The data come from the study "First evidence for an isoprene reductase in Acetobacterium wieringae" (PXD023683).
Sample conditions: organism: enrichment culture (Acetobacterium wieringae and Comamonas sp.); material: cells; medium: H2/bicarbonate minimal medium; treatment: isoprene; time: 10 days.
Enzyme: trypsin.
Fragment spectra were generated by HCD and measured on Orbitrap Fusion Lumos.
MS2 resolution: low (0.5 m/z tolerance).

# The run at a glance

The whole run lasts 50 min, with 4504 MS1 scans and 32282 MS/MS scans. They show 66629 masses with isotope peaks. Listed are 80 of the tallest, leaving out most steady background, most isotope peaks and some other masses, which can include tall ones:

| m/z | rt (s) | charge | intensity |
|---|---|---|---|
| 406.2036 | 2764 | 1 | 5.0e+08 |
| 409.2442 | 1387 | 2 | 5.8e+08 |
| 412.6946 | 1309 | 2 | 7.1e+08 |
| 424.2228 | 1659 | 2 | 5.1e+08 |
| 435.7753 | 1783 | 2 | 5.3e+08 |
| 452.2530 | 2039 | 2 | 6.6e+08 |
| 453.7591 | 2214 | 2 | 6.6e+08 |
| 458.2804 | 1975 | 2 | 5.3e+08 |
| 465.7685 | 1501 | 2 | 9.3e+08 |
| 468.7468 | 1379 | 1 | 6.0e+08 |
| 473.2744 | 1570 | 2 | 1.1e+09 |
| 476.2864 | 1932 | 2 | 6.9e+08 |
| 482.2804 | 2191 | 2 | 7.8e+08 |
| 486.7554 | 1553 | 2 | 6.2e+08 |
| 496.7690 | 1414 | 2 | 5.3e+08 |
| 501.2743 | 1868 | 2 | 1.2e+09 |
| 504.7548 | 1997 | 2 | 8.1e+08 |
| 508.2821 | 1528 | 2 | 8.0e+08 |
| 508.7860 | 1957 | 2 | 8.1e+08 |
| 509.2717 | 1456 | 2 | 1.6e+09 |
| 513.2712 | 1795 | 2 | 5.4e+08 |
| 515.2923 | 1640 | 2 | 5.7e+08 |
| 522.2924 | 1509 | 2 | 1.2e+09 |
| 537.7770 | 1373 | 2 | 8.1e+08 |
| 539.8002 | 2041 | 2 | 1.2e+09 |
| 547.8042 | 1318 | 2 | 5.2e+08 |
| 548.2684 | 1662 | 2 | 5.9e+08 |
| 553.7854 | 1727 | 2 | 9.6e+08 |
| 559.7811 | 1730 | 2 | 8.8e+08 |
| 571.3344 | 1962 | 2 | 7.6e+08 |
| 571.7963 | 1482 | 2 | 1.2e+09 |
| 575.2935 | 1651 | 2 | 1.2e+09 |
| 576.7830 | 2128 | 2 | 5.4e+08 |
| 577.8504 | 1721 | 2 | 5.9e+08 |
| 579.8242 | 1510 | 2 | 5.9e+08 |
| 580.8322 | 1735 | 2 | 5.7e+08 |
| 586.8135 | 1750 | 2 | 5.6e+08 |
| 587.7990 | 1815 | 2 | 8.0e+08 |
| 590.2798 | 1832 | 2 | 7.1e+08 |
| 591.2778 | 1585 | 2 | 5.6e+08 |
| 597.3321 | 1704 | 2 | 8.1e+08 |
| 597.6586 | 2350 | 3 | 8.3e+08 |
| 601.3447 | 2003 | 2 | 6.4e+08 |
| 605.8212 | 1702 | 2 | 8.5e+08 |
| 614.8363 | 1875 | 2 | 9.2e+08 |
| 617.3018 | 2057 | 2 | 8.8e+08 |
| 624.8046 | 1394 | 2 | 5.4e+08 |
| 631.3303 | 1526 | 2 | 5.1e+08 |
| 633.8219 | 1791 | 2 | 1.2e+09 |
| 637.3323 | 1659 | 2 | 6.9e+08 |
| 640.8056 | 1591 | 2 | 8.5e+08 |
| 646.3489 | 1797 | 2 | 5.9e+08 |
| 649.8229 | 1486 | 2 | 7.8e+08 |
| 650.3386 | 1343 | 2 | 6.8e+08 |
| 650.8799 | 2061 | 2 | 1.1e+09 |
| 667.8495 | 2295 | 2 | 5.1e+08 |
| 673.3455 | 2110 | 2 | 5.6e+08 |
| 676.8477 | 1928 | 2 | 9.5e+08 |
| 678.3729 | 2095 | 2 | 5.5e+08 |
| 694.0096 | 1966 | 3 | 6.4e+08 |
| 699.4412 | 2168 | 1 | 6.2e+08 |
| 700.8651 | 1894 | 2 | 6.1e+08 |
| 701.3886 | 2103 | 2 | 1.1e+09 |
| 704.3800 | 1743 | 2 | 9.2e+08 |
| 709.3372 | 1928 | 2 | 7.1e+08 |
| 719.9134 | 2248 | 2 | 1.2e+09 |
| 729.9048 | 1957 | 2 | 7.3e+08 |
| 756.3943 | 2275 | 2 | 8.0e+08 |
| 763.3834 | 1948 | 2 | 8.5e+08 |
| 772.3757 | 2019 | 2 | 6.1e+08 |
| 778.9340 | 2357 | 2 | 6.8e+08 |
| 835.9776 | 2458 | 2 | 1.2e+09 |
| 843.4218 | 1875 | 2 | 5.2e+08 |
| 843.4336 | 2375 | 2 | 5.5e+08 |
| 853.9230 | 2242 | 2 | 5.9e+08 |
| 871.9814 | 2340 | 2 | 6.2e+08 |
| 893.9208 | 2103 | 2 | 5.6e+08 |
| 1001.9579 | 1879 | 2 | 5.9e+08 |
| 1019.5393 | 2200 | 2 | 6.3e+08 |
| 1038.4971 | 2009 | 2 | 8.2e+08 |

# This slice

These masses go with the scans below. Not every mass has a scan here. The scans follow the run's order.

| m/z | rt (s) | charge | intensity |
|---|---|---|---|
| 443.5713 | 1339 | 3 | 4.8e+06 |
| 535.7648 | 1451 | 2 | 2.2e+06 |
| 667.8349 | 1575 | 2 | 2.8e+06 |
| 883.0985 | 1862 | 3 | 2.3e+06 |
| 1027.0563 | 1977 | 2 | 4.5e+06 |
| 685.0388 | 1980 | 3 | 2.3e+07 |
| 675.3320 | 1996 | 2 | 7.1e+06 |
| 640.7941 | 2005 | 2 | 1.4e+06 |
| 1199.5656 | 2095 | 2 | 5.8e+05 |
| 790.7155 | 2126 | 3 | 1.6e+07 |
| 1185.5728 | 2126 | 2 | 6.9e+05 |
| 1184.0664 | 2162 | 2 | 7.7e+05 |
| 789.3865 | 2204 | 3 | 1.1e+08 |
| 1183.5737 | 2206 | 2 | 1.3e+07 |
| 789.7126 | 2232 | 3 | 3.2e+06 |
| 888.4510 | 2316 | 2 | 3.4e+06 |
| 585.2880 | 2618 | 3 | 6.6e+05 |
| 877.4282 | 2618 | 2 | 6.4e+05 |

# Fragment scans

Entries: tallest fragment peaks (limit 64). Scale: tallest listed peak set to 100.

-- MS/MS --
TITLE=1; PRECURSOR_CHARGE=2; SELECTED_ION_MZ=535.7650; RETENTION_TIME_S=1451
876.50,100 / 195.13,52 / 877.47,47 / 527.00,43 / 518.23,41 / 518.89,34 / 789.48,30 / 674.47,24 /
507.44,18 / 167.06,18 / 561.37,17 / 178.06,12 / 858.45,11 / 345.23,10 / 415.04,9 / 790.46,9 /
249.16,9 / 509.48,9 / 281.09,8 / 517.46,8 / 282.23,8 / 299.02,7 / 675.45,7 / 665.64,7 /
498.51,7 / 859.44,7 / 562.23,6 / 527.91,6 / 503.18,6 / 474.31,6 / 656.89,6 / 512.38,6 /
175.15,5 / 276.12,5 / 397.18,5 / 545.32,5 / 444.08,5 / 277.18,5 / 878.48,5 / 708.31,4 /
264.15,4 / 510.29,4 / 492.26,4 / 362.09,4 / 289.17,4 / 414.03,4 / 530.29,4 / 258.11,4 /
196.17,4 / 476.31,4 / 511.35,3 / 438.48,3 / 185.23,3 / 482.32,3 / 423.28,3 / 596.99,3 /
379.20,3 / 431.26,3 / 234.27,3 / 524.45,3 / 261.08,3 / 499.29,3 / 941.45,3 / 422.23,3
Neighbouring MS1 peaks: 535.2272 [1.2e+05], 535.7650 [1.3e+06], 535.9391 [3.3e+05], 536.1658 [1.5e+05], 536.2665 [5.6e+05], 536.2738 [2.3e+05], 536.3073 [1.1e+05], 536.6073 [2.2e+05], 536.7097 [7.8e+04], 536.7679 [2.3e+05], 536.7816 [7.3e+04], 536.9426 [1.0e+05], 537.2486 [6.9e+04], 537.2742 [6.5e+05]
Sequences that fit:
1. GHSDISEGLR - 0.99
Peak labels:
167.06 a2
175.15 y1
195.13 b2
264.15 b3-H2O
281.09 y5^2
345.23 y3
379.20 b4-H2O
397.18 b4
474.31 y4
482.32 a5
492.26 b5-H2O
507.44 y9^2
510.29 b5
527.00 p-H2O^2
561.37 y5
562.23 y5 13C
674.47 y6
675.45 y6 13C
708.31 b7-H2O
789.48 y7
790.46 y7 13C
858.45 y8-H2O
876.50 y8
877.47 y8 13C

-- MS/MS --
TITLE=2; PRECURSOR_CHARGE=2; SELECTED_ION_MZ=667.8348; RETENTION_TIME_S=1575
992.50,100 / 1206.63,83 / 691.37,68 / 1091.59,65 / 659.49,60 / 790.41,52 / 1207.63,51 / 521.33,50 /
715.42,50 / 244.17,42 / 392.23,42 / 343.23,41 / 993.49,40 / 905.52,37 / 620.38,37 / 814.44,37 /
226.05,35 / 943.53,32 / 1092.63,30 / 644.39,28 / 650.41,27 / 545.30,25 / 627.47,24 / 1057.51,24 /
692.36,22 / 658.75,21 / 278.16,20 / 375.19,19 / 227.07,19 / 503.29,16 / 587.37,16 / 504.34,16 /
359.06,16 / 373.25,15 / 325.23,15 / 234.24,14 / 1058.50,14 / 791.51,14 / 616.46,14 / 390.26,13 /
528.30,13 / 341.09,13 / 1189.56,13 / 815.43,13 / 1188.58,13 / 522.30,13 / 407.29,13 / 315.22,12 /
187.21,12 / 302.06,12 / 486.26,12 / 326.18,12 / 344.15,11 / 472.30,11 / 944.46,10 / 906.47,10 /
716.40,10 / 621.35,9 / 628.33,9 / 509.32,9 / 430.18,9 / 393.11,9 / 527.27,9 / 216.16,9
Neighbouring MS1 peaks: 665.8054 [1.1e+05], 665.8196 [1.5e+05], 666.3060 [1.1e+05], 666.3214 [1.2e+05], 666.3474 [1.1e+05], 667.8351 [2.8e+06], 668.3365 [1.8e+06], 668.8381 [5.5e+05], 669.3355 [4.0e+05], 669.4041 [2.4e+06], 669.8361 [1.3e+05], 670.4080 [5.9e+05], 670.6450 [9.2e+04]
Sequences that fit:
1. KDVSDVAVENMK - 0.99
Peak labels:
216.16 a2
244.17 b2
278.16 y2
315.22 a3
325.23 b3-H2O
343.23 b3
375.19 y3-NH3
392.23 y3
393.11 y3 13C
430.18 b4
472.30 b9^2
503.29 y4-H2O
521.33 y4
522.30 y4 13C
527.27 b5-H2O
528.30 b5-NH3
545.30 b5
620.38 y5
621.35 y5 13C
644.39 b6
658.75 p-H2O^2
691.37 y6
692.36 y6 13C
715.42 b7
716.40 b7 13C
790.41 y7
791.51 y7 13C
814.44 b8
815.43 b8 13C
905.52 y8
906.47 y8 13C
943.53 b9
944.46 b9 13C
992.50 y9
993.49 y9 13C
1057.51 b10
1058.50 b10 13C
1091.59 y10
1092.63 y10 13C
1188.58 b11
1189.56 y11-NH3
1206.63 y11
1207.63 y11 13C

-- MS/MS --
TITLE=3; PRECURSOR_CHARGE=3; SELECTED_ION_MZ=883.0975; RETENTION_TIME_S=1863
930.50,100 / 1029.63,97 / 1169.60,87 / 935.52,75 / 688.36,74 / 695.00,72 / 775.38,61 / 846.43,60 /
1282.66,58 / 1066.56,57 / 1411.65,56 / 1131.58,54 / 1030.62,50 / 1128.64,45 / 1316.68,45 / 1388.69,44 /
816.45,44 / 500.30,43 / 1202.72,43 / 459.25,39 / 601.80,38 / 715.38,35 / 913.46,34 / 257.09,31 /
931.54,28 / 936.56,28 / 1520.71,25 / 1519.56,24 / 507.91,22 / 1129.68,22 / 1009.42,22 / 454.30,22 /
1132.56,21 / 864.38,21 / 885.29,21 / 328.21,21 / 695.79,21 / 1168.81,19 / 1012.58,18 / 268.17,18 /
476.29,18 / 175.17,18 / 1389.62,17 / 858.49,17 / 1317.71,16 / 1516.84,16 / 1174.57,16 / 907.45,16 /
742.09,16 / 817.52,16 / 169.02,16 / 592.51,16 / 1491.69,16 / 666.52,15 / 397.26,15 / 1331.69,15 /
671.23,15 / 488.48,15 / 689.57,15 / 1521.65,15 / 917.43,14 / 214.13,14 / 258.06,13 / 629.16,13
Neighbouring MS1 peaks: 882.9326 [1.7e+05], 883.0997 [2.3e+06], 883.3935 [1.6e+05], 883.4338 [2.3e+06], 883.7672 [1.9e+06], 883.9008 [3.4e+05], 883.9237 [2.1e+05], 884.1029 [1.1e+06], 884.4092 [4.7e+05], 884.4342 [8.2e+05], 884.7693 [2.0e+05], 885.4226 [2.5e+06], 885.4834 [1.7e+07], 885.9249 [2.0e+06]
Sequences that fit:
1. RLETSC[Carbamidomethyl]STPVAEGMVVNTNTPEVR - 0.99
Peak labels:
175.17 y1
500.30 y4 or b4
601.80 b11^2
666.52 b12^2
695.00 b13^2
715.38 y6
816.45 y7
817.52 y7 13C
913.46 y8-NH3
917.43 b8-H2O
930.50 y8
931.54 y8 13C
935.52 b8
936.56 b8 13C
1012.58 y9-NH3
1029.63 y9
1030.62 y9 13C
1128.64 y10
1129.68 y10 13C
1131.58 b10
1132.56 b10 13C
1174.57 a11
1202.72 b11
1316.68 y12
1317.71 y12 13C
1331.69 b12
1388.69 b13
1389.62 b13 13C
1516.84 y14

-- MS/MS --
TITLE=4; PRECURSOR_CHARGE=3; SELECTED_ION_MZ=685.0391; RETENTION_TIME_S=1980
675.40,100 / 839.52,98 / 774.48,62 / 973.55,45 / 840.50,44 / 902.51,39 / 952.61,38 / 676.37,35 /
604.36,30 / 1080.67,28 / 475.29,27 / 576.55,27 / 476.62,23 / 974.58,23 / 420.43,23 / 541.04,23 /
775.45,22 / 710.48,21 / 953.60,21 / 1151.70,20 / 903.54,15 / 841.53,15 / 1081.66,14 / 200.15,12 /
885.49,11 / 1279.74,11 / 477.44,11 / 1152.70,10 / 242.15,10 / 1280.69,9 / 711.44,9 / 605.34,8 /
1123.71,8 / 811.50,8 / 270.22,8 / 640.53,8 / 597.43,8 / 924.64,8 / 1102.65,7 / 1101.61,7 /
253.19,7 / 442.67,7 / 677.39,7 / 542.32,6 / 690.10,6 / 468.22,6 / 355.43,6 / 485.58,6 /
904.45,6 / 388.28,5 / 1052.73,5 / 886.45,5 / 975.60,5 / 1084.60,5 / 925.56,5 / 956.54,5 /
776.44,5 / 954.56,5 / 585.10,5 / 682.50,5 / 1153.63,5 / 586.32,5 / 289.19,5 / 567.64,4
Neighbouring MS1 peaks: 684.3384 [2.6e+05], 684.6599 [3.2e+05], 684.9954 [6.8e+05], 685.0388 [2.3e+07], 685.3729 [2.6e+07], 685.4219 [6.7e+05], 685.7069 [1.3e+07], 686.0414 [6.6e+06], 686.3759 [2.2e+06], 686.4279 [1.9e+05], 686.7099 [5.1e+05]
Sequences that fit:
1. IRPETLELQAQVAESVNR - 0.99
Peak labels:
242.15 a2
253.19 b2-NH3
270.22 b2
289.19 y2
388.28 y3
420.43 b7^2
475.29 y4
541.04 b9^2
542.32 y10-H2O^2
576.55 b10^2
597.43 b5
604.36 y5
605.34 y5 13C
640.53 b11^2
675.40 y6
676.37 y6 13C
682.50 a6
690.10 b12^2
710.48 b6
711.44 b6 13C
774.48 y7
775.45 y7 13C
811.50 a7
839.52 b7
840.50 b7 13C
885.49 y8-NH3
886.45 y8-NH3 13C
902.51 y8
903.54 y8 13C
924.64 a8
952.61 b8
953.60 b8 13C
956.54 y9-NH3
973.55 y9
974.58 y9 13C
1080.67 b9
1081.66 b9 13C
1084.60 y10-NH3
1101.61 y10
1123.71 a10
1151.70 b10
1152.70 b10 13C
1279.74 b11
1280.69 b11 13C

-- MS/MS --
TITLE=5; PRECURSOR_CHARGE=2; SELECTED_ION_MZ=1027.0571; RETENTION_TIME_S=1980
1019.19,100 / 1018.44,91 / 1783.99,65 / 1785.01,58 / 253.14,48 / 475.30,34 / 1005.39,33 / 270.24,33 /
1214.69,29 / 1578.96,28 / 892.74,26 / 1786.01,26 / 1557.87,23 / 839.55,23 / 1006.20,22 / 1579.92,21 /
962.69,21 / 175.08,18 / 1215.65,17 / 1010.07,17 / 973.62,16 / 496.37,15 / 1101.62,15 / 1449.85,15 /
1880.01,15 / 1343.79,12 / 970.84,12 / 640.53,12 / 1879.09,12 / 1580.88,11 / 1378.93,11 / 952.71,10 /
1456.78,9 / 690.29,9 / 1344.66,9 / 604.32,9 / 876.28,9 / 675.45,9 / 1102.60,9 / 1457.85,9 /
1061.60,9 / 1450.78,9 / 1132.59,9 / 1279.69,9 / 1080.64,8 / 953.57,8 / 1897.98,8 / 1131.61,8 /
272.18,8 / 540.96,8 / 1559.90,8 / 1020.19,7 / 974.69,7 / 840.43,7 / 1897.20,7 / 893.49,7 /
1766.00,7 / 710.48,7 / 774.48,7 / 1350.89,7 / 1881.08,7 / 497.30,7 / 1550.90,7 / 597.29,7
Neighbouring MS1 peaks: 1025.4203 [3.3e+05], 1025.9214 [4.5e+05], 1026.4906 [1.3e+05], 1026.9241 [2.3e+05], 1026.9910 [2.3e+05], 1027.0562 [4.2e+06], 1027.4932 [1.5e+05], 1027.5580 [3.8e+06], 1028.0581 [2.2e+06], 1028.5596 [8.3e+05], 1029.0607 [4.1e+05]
The same neutral mass as scan 4, at another charge and at about the same time. Shared peaks include scan 4's b11, b11^2, y4, y5, y6, y7, y9 and y10.
Sequences that fit:
1. IRPETLELQAQVAESVNR - 0.99
Peak labels:
175.08 y1
253.14 b2-NH3
270.24 b2
272.18 y2-NH3
475.30 y4
496.37 b4
497.30 b4 13C
540.96 b9^2
597.29 b5
604.32 y5
640.53 b11^2
675.45 y6
710.48 b6
774.48 y7
839.55 b7
840.43 b7 13C
892.74 y16^2
952.71 b8
970.84 y17^2
973.62 y9
974.69 y9 13C
1018.44 p-H2O^2
1080.64 b9
1101.62 y10
1102.60 y10 13C
1214.69 y11
1215.65 y11 13C
1279.69 b11
1343.79 y12
1344.66 y12 13C
1350.89 a12
1378.93 b12
1449.85 b13
1450.78 b13 13C
1456.78 y13
1457.85 y13 13C
1550.90 a14
1557.87 y14
1578.96 b14
1579.92 b14 13C
1766.00 y16-H2O
1783.99 y16
1785.01 y16 13C
1879.09 b17
1880.01 b17 13C

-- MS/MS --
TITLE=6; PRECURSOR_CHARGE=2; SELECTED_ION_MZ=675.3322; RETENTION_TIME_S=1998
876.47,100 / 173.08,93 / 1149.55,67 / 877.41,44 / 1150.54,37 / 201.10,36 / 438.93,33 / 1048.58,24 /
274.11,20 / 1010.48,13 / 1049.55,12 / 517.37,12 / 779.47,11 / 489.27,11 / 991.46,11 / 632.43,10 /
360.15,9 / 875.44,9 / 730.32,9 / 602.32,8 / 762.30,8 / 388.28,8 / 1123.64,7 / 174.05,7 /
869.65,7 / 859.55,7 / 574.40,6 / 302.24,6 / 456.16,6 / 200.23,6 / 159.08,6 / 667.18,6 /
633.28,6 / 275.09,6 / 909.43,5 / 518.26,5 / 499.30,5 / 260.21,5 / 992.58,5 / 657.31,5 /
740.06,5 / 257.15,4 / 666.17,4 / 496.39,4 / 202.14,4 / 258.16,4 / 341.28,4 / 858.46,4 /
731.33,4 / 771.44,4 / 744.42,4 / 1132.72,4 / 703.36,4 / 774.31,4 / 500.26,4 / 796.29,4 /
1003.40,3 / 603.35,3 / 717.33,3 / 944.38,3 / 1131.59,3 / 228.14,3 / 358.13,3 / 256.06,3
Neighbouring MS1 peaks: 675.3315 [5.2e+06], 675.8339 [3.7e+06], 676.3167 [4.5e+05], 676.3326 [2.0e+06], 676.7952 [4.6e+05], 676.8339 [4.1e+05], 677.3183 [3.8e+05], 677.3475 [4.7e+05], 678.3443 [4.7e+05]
Sequences that fit:
1. TVTGDPFDELQK - 0.99
Peak labels:
173.08 a2
201.10 b2
257.15 y2-H2O
274.11 a3
302.24 b3
341.28 b4-H2O
388.28 y3
438.93 y7^2
456.16 b5-H2O
496.39 y8^2
499.30 y4-H2O
517.37 y4
518.26 y4 13C
632.43 y5
762.30 y6-NH3
779.47 y6
858.46 y7-H2O
876.47 y7
877.41 y7 13C
944.38 b9-H2O
991.46 y8
992.58 y8 13C
1048.58 y9
1049.55 y9 13C
1131.59 y10-H2O
1149.55 y10
1150.54 y10 13C

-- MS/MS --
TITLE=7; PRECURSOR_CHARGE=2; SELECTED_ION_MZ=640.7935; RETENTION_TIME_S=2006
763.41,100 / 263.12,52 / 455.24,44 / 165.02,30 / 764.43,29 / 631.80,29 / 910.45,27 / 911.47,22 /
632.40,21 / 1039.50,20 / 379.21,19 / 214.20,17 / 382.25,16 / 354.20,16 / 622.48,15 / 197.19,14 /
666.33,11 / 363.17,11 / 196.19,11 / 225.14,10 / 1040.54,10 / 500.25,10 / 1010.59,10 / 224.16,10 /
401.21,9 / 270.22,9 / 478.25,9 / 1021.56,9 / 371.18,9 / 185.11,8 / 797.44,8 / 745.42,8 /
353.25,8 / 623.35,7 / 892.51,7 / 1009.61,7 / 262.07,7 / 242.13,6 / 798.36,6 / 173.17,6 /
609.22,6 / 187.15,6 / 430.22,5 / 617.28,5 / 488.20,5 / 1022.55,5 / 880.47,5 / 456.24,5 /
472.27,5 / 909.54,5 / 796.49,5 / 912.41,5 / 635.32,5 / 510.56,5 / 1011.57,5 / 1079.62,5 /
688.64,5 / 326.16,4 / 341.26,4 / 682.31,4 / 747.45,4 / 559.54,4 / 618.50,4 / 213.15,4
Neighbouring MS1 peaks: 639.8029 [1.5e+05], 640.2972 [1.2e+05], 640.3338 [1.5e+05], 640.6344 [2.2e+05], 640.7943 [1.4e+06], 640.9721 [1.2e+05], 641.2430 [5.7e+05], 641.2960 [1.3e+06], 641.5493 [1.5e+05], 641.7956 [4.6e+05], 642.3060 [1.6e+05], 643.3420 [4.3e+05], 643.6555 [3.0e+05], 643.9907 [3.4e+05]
Sequences that fit:
1. QLEFPGMDSEK - 0.95
Peak labels:
214.20 a2
224.16 b2-H2O
225.14 b2-NH3
242.13 b2
353.25 b3-H2O
354.20 b3-NH3
363.17 y3
371.18 b3
382.25 y7^2
478.25 y4
500.25 b4-H2O
609.22 y5
631.80 p-H2O^2
666.33 y6
745.42 y7-H2O
763.41 y7
764.43 y7 13C
892.51 y8-H2O
910.45 y8
1021.56 y9-H2O
1039.50 y9
1040.54 y9 13C

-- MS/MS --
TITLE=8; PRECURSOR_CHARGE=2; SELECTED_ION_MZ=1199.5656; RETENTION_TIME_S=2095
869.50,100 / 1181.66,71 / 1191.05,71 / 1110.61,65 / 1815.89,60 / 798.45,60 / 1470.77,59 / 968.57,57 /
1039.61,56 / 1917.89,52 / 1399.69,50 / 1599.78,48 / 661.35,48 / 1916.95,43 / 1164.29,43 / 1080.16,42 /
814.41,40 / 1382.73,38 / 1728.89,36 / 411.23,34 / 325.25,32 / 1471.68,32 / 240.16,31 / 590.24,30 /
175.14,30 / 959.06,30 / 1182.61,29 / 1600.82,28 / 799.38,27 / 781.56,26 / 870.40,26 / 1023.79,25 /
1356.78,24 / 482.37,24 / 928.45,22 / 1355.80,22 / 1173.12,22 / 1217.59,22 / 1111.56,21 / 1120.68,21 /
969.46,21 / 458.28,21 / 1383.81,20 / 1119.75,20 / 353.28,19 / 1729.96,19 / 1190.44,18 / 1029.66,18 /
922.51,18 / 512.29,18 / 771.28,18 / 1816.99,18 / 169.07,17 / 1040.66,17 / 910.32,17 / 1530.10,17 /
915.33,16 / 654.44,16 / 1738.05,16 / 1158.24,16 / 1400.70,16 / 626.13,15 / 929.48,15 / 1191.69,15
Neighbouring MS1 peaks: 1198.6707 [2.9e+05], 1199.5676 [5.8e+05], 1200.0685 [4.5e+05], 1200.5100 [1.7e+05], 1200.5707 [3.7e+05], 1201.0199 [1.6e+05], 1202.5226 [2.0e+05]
Sequences that fit:
1. APAIETSEEAW[Dioxidation]AAAVAHANSVDR - 0.90
Peak labels:
169.07 b2
175.14 y1
240.16 b3
325.25 a4
353.28 b4
458.28 y4-H2O
482.37 b5
590.24 y5
661.35 y6
781.56 b8-H2O or y7-NH3
798.45 y7
869.50 y8
870.40 y8 13C
910.32 b9-H2O
928.45 b9
929.48 b9 13C
959.06 y18^2
968.57 y9
969.46 y9 13C
1023.79 y19^2
1039.61 y10
1040.66 y10 13C
1080.16 y20^2
1110.61 y11
1111.56 y11 13C
1164.29 y22^2
1181.66 y12
1182.61 y12 13C
1191.05 p-H2O^2
1217.59 b11
1382.73 y13-NH3
1383.81 y13-NH3 13C
1399.69 y13
1400.70 y13 13C
1470.77 y14
1471.68 y14 13C
1599.78 y15
1600.82 b16
1728.89 y16
1729.96 y16 13C
1815.89 y17
1816.99 y17 13C
1916.95 y18
1917.89 y18 13C

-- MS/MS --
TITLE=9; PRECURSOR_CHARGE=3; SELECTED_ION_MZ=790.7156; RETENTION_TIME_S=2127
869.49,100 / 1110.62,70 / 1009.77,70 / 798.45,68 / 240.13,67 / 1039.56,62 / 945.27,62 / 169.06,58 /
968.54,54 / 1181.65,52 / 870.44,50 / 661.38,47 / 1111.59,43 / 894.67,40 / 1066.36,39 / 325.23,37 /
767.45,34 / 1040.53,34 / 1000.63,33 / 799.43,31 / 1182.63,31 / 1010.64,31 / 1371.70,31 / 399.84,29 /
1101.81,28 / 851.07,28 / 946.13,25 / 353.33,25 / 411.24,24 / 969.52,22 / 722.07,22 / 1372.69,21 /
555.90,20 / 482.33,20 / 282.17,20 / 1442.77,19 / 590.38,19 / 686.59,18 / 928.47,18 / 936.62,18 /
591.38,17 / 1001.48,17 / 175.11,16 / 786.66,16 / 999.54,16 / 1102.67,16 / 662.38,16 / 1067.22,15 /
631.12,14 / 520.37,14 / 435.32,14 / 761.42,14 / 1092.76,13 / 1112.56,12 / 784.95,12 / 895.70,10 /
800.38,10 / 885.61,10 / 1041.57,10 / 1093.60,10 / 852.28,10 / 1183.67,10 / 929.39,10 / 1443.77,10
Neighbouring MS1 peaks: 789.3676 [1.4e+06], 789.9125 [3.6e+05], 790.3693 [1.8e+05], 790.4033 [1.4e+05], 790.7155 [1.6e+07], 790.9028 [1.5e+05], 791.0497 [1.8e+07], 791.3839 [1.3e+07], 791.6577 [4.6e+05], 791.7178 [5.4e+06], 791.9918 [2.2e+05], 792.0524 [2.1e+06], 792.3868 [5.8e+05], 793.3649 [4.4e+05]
Against scan 8, the neutral mass is about 27.99 Da lighter. The peaks in common include that scan's y5, y6, y7, y8, y9, y10, y11 and y12. Moved by the same mass, divided by the ion's charge: scan 8's y13 to 1371.70, y14 to 1442.77, y18^2 to 945.27, y19^2 to 1009.77, y20^2 to 1066.36.
Sequences that fit:
1. APAIETSEEAW[Trp->Kynurenin]AAAVAHANSVDR - 0.90
Peak labels:
169.06 b2
175.11 y1
240.13 b3
353.33 b4
399.84 y7^2
435.32 y8^2
482.33 b5
520.37 y10^2
555.90 y11^2
590.38 y5
631.12 b12^2
661.38 y6
662.38 y6 13C
686.59 y13^2
722.07 y14^2
767.45 y22^3
784.95 p-H2O^3
786.66 y15^2
798.45 y7
851.07 y16^2
869.49 y8
870.44 y8 13C
885.61 y17-H2O^2
894.67 y17^2
928.47 b9
929.39 b9 13C
945.27 y18^2
968.54 y9
969.52 y9 13C
999.54 b10
1009.77 y19^2
1039.56 y10
1040.53 y10 13C
1066.36 y20^2
1092.76 y21-H2O^2
1101.81 y21^2
1110.62 y11
1111.59 y11 13C
1181.65 y12
1182.63 y12 13C
1371.70 y13
1372.69 y13 13C
1442.77 y14
1443.77 y14 13C

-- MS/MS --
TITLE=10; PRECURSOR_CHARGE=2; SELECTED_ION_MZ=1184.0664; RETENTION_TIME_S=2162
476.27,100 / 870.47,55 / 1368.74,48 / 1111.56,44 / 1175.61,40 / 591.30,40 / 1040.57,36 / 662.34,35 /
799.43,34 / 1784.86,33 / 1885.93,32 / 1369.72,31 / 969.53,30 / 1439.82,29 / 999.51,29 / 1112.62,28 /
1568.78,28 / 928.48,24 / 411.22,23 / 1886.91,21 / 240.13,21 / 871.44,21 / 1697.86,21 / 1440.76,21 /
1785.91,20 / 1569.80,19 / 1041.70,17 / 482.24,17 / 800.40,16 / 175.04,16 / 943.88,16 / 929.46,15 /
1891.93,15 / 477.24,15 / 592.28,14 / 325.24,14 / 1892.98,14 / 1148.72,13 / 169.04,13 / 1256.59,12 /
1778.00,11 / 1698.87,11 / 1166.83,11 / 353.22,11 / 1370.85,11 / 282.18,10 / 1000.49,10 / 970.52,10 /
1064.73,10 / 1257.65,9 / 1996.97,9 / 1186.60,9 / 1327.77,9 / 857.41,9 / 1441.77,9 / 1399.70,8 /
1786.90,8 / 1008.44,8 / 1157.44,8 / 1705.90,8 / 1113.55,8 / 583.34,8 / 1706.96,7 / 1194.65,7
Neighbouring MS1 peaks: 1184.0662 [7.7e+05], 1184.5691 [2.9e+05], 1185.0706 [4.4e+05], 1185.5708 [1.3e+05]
Against scan 9, the neutral mass is about 3.01 Da lighter. Shared peaks include that scan's b2, b3, b4, b5, b9, b10 and y1. Moved by the same mass, divided by the ion's charge: scan 9's y13 to 1368.74, y14 to 1439.82, y20^2 to 1064.73.
Sequences that fit:
1. APAIETSEEAWAAAVAHAN[Deamidated]SVDR - 0.98
Peak labels:
169.04 b2
175.04 y1
240.13 b3
325.24 a4
353.22 b4
476.27 y4
477.24 y4 13C
482.24 b5
583.34 b6
591.30 y5
592.28 y5 13C
662.34 y6
799.43 y7 or b8
870.47 y8
871.44 y8 13C
928.48 b9
929.46 b9 13C
969.53 y9
970.52 y9 13C
999.51 b10
1000.49 b10 13C
1040.57 y10
1041.70 y10 13C
1064.73 y20^2
1111.56 y11
1112.62 y11 13C
1148.72 y22^2
1256.59 b12
1257.65 b12 13C
1327.77 b13
1368.74 y13
1369.72 y13 13C
1439.82 y14
1440.76 y14 13C
1568.78 y15 or b16
1697.86 y16
1698.87 y16 13C
1705.90 b17
1706.96 b17 13C
1784.86 y17
1785.91 y17 13C
1885.93 y18
1886.91 y18 13C
1891.93 b19
1892.98 b19 13C
1996.97 y19-H2O

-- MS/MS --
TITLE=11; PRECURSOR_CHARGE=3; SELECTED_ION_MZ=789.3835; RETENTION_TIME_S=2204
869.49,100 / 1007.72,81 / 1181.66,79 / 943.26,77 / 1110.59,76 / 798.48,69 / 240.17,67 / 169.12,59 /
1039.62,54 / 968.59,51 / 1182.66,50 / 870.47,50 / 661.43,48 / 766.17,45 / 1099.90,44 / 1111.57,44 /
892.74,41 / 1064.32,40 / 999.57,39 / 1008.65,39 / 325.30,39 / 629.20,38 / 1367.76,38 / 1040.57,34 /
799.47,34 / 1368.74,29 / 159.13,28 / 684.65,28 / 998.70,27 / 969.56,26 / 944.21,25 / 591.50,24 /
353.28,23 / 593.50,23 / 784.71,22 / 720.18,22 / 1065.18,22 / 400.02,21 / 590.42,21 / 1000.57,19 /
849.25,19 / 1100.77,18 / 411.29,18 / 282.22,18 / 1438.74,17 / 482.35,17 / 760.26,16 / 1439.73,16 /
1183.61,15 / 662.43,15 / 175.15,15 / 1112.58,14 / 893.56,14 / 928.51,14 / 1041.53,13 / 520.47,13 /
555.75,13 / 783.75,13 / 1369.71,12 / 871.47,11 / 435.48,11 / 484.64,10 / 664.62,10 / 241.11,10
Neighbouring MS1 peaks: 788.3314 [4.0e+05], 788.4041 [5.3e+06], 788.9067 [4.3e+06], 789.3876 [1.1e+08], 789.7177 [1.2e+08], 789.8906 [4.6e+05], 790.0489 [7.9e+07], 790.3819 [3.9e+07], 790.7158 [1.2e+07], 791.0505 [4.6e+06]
Compared with scan 10, this peptide measures about 0.99 Da lighter. Shared peaks include scan 10's b2, b3, b4, b5, b9, b10, y1 and y20^2.
Sequences that fit:
1. APAIETSEEAWAAAVAHANSVDR - 0.99
Peak labels:
159.13 immonium W
169.12 b2
175.15 y1
240.17 b3
325.30 a4
353.28 b4
400.02 y7^2
435.48 y8^2
482.35 b5
520.47 y10^2
555.75 y11^2
590.42 y5
591.50 y12^2
593.50 b11^2
629.20 b12^2 or y18^3
661.43 y6
662.43 y6 13C
664.62 b13^2
684.65 y13^2
720.18 y14^2
766.17 y22^3
783.75 p-H2O^3
784.71 y15^2
798.48 y7
849.25 y16^2
869.49 y8
870.47 y8 13C
892.74 y17^2
928.51 b9
943.26 y18^2
968.59 y9
969.56 y9 13C
998.70 y19-H2O^2
999.57 b10
1000.57 b10 13C
1007.72 y19^2
1039.62 y10
1040.57 y10 13C
1064.32 y20^2
1099.90 y21^2
1110.59 y11
1111.57 y11 13C
1181.66 y12
1182.66 y12 13C
1367.76 y13
1368.74 y13 13C
1438.74 y14
1439.73 y14 13C

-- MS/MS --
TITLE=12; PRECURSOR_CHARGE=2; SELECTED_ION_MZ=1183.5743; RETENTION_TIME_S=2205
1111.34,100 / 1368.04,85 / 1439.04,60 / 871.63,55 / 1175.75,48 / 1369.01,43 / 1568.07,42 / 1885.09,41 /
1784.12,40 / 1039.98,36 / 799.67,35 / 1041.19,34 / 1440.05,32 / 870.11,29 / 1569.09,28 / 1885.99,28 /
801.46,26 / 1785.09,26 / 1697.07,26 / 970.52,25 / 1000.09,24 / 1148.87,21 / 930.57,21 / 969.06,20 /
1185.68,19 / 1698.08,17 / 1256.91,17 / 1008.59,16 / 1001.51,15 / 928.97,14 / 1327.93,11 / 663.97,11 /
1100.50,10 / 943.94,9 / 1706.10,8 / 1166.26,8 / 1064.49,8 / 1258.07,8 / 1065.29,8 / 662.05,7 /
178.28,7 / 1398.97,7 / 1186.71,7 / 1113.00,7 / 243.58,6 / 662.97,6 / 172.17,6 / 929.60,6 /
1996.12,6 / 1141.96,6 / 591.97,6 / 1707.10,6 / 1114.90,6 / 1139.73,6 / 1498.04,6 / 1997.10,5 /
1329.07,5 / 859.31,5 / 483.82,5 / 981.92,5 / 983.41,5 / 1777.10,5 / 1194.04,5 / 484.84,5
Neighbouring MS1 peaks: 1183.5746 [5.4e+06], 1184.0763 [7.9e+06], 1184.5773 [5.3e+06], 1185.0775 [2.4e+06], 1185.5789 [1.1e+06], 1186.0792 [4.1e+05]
Same neutral mass as scan 11, in a different charge state and at about the same time. Recurring here: scan 11's y10, y13, y14 and y20^2.
Sequences that fit:
1. APAIETSEEAWAAAVAHANSVDR - 0.99
Peak labels:
799.67 b8
981.92 b10-H2O
1039.98 y10
1064.49 y20^2
1185.68 b11
1186.71 b11 13C
1256.91 b12
1258.07 b12 13C
1327.93 b13
1329.07 b13 13C
1368.04 y13
1369.01 y13 13C
1398.97 b14
1439.04 y14
1440.05 y14 13C
1498.04 b15
1568.07 y15
1697.07 y16
1698.08 y16 13C
1706.10 b17
1707.10 b17 13C
1777.10 b18
1784.12 y17
1785.09 y17 13C
1885.09 y18
1885.99 y18 13C
1996.12 y19-H2O

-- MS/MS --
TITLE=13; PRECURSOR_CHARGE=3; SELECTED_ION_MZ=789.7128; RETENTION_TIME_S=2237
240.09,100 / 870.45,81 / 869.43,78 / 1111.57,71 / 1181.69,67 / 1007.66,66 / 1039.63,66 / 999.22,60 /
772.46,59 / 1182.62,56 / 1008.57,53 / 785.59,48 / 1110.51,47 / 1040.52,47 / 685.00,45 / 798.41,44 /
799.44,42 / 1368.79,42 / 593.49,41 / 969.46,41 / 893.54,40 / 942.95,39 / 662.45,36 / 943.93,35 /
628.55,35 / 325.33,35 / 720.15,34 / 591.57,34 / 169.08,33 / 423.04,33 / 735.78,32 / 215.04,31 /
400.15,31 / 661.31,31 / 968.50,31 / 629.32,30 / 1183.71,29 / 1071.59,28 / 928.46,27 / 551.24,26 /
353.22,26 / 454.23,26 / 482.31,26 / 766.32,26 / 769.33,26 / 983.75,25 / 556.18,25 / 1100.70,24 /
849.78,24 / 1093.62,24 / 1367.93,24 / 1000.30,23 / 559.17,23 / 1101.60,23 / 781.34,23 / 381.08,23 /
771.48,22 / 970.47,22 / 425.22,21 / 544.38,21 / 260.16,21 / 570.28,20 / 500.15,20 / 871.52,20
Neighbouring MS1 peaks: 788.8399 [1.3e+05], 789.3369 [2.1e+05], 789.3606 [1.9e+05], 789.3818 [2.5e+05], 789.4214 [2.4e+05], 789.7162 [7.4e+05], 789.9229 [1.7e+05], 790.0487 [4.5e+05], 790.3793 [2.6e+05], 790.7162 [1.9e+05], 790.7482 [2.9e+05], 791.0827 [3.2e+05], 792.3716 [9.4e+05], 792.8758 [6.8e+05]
Same neutral mass as scan 10, at another charge. The peaks in common include that scan's b5, b9, y6, y8, y9, y10, y11 and y13.
Sequences that fit:
1. APAIETSEEAWAAAVAHAN[Deamidated]SVDR - 0.80
Peak labels:
169.08 b2
240.09 b3
353.22 b4
454.23 a5
482.31 b5
556.18 y11^2
593.49 b11^2
662.45 y6
685.00 y13^2
720.15 y14^2
766.32 y22^3
771.48 a8
781.34 b8-H2O or y7-H2O
799.44 y7 or b8
849.78 y16^2
870.45 y8
871.52 y8 13C
928.46 b9
969.46 y9
970.47 y9 13C
1039.63 b21^2
1040.52 y10
1093.62 y11-H2O
1111.57 y11
1368.79 y13

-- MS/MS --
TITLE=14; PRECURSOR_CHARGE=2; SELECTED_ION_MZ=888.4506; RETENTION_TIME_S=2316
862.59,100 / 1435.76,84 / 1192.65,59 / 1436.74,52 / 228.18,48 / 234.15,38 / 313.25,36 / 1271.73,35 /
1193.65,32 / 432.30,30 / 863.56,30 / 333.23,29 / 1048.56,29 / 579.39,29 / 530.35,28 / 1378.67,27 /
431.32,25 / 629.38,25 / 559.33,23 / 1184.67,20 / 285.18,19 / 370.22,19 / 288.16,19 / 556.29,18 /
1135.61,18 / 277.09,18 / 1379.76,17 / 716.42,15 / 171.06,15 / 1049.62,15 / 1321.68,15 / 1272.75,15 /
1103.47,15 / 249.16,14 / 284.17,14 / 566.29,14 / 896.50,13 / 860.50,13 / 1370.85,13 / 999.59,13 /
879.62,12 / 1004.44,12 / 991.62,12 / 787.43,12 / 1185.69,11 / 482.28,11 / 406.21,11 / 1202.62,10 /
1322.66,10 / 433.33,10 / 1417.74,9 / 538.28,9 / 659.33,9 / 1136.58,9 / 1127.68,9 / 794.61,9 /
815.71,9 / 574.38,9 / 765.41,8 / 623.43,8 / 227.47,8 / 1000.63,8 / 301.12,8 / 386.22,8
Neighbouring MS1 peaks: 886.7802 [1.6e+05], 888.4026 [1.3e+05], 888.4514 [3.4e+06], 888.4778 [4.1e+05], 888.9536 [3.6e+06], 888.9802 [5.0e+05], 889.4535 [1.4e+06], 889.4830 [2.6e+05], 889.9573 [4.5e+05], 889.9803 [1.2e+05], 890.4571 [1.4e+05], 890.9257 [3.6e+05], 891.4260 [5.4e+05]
Sequences that fit:
1. GLGIGGEGSGEPWFVVSK - 0.99
Peak labels:
171.06 b2
228.18 b3
234.15 y2
313.25 a4
333.23 y3
370.22 a5
432.30 y4
433.33 y4 13C
556.29 a7
566.29 b7-H2O
579.39 y5
623.43 b8-H2O
765.41 y6
862.59 y7
863.56 y7 13C
879.62 p-H2O^2
896.50 b11-H2O
991.62 y8
1048.56 y9
1049.62 y9 13C
1135.61 y10
1136.58 y10 13C
1192.65 y11
1193.65 y11 13C
1321.68 y12
1322.66 y12 13C
1378.67 y13
1379.76 y13 13C
1417.74 y14-H2O
1435.76 y14
1436.74 y14 13C

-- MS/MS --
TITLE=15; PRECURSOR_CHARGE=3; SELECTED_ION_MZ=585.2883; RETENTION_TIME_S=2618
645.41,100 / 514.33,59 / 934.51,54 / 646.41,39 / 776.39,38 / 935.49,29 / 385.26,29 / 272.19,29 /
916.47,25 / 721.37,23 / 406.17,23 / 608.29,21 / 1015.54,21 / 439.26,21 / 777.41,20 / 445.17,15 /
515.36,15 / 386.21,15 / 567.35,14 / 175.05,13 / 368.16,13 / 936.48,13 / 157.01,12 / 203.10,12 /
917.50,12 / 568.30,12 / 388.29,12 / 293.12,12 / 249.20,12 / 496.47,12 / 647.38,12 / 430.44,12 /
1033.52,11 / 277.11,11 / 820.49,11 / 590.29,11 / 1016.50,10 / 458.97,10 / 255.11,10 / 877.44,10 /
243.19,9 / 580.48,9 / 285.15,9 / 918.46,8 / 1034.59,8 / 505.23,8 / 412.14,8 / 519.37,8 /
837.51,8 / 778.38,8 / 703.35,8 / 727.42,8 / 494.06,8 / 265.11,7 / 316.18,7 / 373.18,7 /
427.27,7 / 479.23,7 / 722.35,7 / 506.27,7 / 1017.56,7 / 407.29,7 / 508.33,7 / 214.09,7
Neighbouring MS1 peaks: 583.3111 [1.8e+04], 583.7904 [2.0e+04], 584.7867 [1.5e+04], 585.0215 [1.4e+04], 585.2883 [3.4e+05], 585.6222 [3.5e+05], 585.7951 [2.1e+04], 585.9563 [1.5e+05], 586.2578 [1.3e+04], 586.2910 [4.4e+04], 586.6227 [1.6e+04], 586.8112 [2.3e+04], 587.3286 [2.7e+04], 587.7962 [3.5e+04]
Sequences that fit:
1. SDIEYLVGTMMEIPR - 0.99
Peak labels:
175.05 y1 or a2
203.10 b2
272.19 y2
316.18 b3
385.26 y3
427.27 b4-H2O
430.44 b8-H2O^2 or y7-H2O^2
439.26 y7^2 or b8^2
445.17 b4
508.33 y9-H2O^2
514.33 y4
515.36 y4 13C
590.29 b5-H2O
608.29 b5
645.41 y5
646.41 y5 13C
703.35 b6-H2O
721.37 b6
722.35 b6 13C
776.39 y6
777.41 y6 13C
820.49 b7
877.44 y7 or b8
916.47 y8-H2O
917.50 y8-H2O 13C
934.51 y8
935.49 y8 13C
1015.54 y9-H2O
1016.50 y9-H2O 13C
1033.52 y9
1034.59 y9 13C

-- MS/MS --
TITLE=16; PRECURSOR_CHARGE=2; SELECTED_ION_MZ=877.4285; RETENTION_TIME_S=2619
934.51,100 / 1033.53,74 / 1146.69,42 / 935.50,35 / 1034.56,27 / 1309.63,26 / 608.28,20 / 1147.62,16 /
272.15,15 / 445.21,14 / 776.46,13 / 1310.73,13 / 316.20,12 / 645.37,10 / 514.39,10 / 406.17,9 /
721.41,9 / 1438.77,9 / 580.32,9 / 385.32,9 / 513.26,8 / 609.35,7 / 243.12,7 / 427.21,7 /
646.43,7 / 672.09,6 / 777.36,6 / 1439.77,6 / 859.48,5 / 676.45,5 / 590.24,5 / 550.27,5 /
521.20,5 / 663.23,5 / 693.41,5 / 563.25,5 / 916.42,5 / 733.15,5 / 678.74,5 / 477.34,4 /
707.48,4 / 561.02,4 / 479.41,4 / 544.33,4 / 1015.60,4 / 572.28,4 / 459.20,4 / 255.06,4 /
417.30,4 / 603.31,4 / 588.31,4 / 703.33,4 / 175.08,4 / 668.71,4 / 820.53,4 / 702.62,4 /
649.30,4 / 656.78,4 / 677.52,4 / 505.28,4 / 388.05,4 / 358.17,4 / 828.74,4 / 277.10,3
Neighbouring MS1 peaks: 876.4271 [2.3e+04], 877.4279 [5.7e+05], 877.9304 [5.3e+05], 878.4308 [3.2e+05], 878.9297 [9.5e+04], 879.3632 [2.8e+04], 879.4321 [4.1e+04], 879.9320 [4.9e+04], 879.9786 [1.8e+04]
The same neutral mass as scan 15, at another charge and at about the same time. The peaks in common include that scan's b7, y2, y3, y4, y5, y6, y8 and y9.
Sequences that fit:
1. SDIEYLVGTMMEIPR - 0.99
Peak labels:
272.15 y2
316.20 b3
385.32 y3
417.30 a4
427.21 b4-H2O
445.21 b4
514.39 y4
580.32 a5
590.24 b5-H2O
608.28 b5
609.35 b5 13C
645.37 y5
693.41 a6
703.33 b6-H2O
721.41 b6
776.46 y6
777.36 y6 13C
820.53 b7
916.42 y8-H2O
934.51 y8
935.50 y8 13C
1015.60 y9-H2O
1033.53 y9
1034.56 y9 13C
1146.69 y10
1147.62 y10 13C
1309.63 y11
1310.73 y11 13C
1438.77 y12
1439.77 y12 13C

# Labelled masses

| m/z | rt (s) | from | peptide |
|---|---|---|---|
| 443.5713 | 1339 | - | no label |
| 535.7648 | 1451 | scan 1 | GHSDISEGLR |
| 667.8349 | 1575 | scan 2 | KDVSDVAVENMK |
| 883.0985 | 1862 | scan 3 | RLETSC[Carbamidomethyl]STPVAEGMVVNTNTPEVR |
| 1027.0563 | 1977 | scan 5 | IRPETLELQAQVAESVNR |
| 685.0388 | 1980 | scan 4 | IRPETLELQAQVAESVNR |
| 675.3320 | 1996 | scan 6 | TVTGDPFDELQK |
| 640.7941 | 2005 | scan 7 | QLEFPGMDSEK |
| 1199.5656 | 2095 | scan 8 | APAIETSEEAW[Dioxidation]AAAVAHANSVDR |
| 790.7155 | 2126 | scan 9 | APAIETSEEAW[Trp->Kynurenin]AAAVAHANSVDR |
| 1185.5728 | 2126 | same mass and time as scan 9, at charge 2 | APAIETSEEAW[Trp->Kynurenin]AAAVAHANSVDR |
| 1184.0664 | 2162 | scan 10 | APAIETSEEAWAAAVAHAN[Deamidated]SVDR |
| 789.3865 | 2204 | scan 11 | APAIETSEEAWAAAVAHANSVDR |
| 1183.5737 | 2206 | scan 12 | APAIETSEEAWAAAVAHANSVDR |
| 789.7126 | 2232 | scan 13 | APAIETSEEAWAAAVAHAN[Deamidated]SVDR (uncertain) |
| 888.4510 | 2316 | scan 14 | GLGIGGEGSGEPWFVVSK |
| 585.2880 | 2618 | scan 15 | SDIEYLVGTMMEIPR |
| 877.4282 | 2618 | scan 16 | SDIEYLVGTMMEIPR |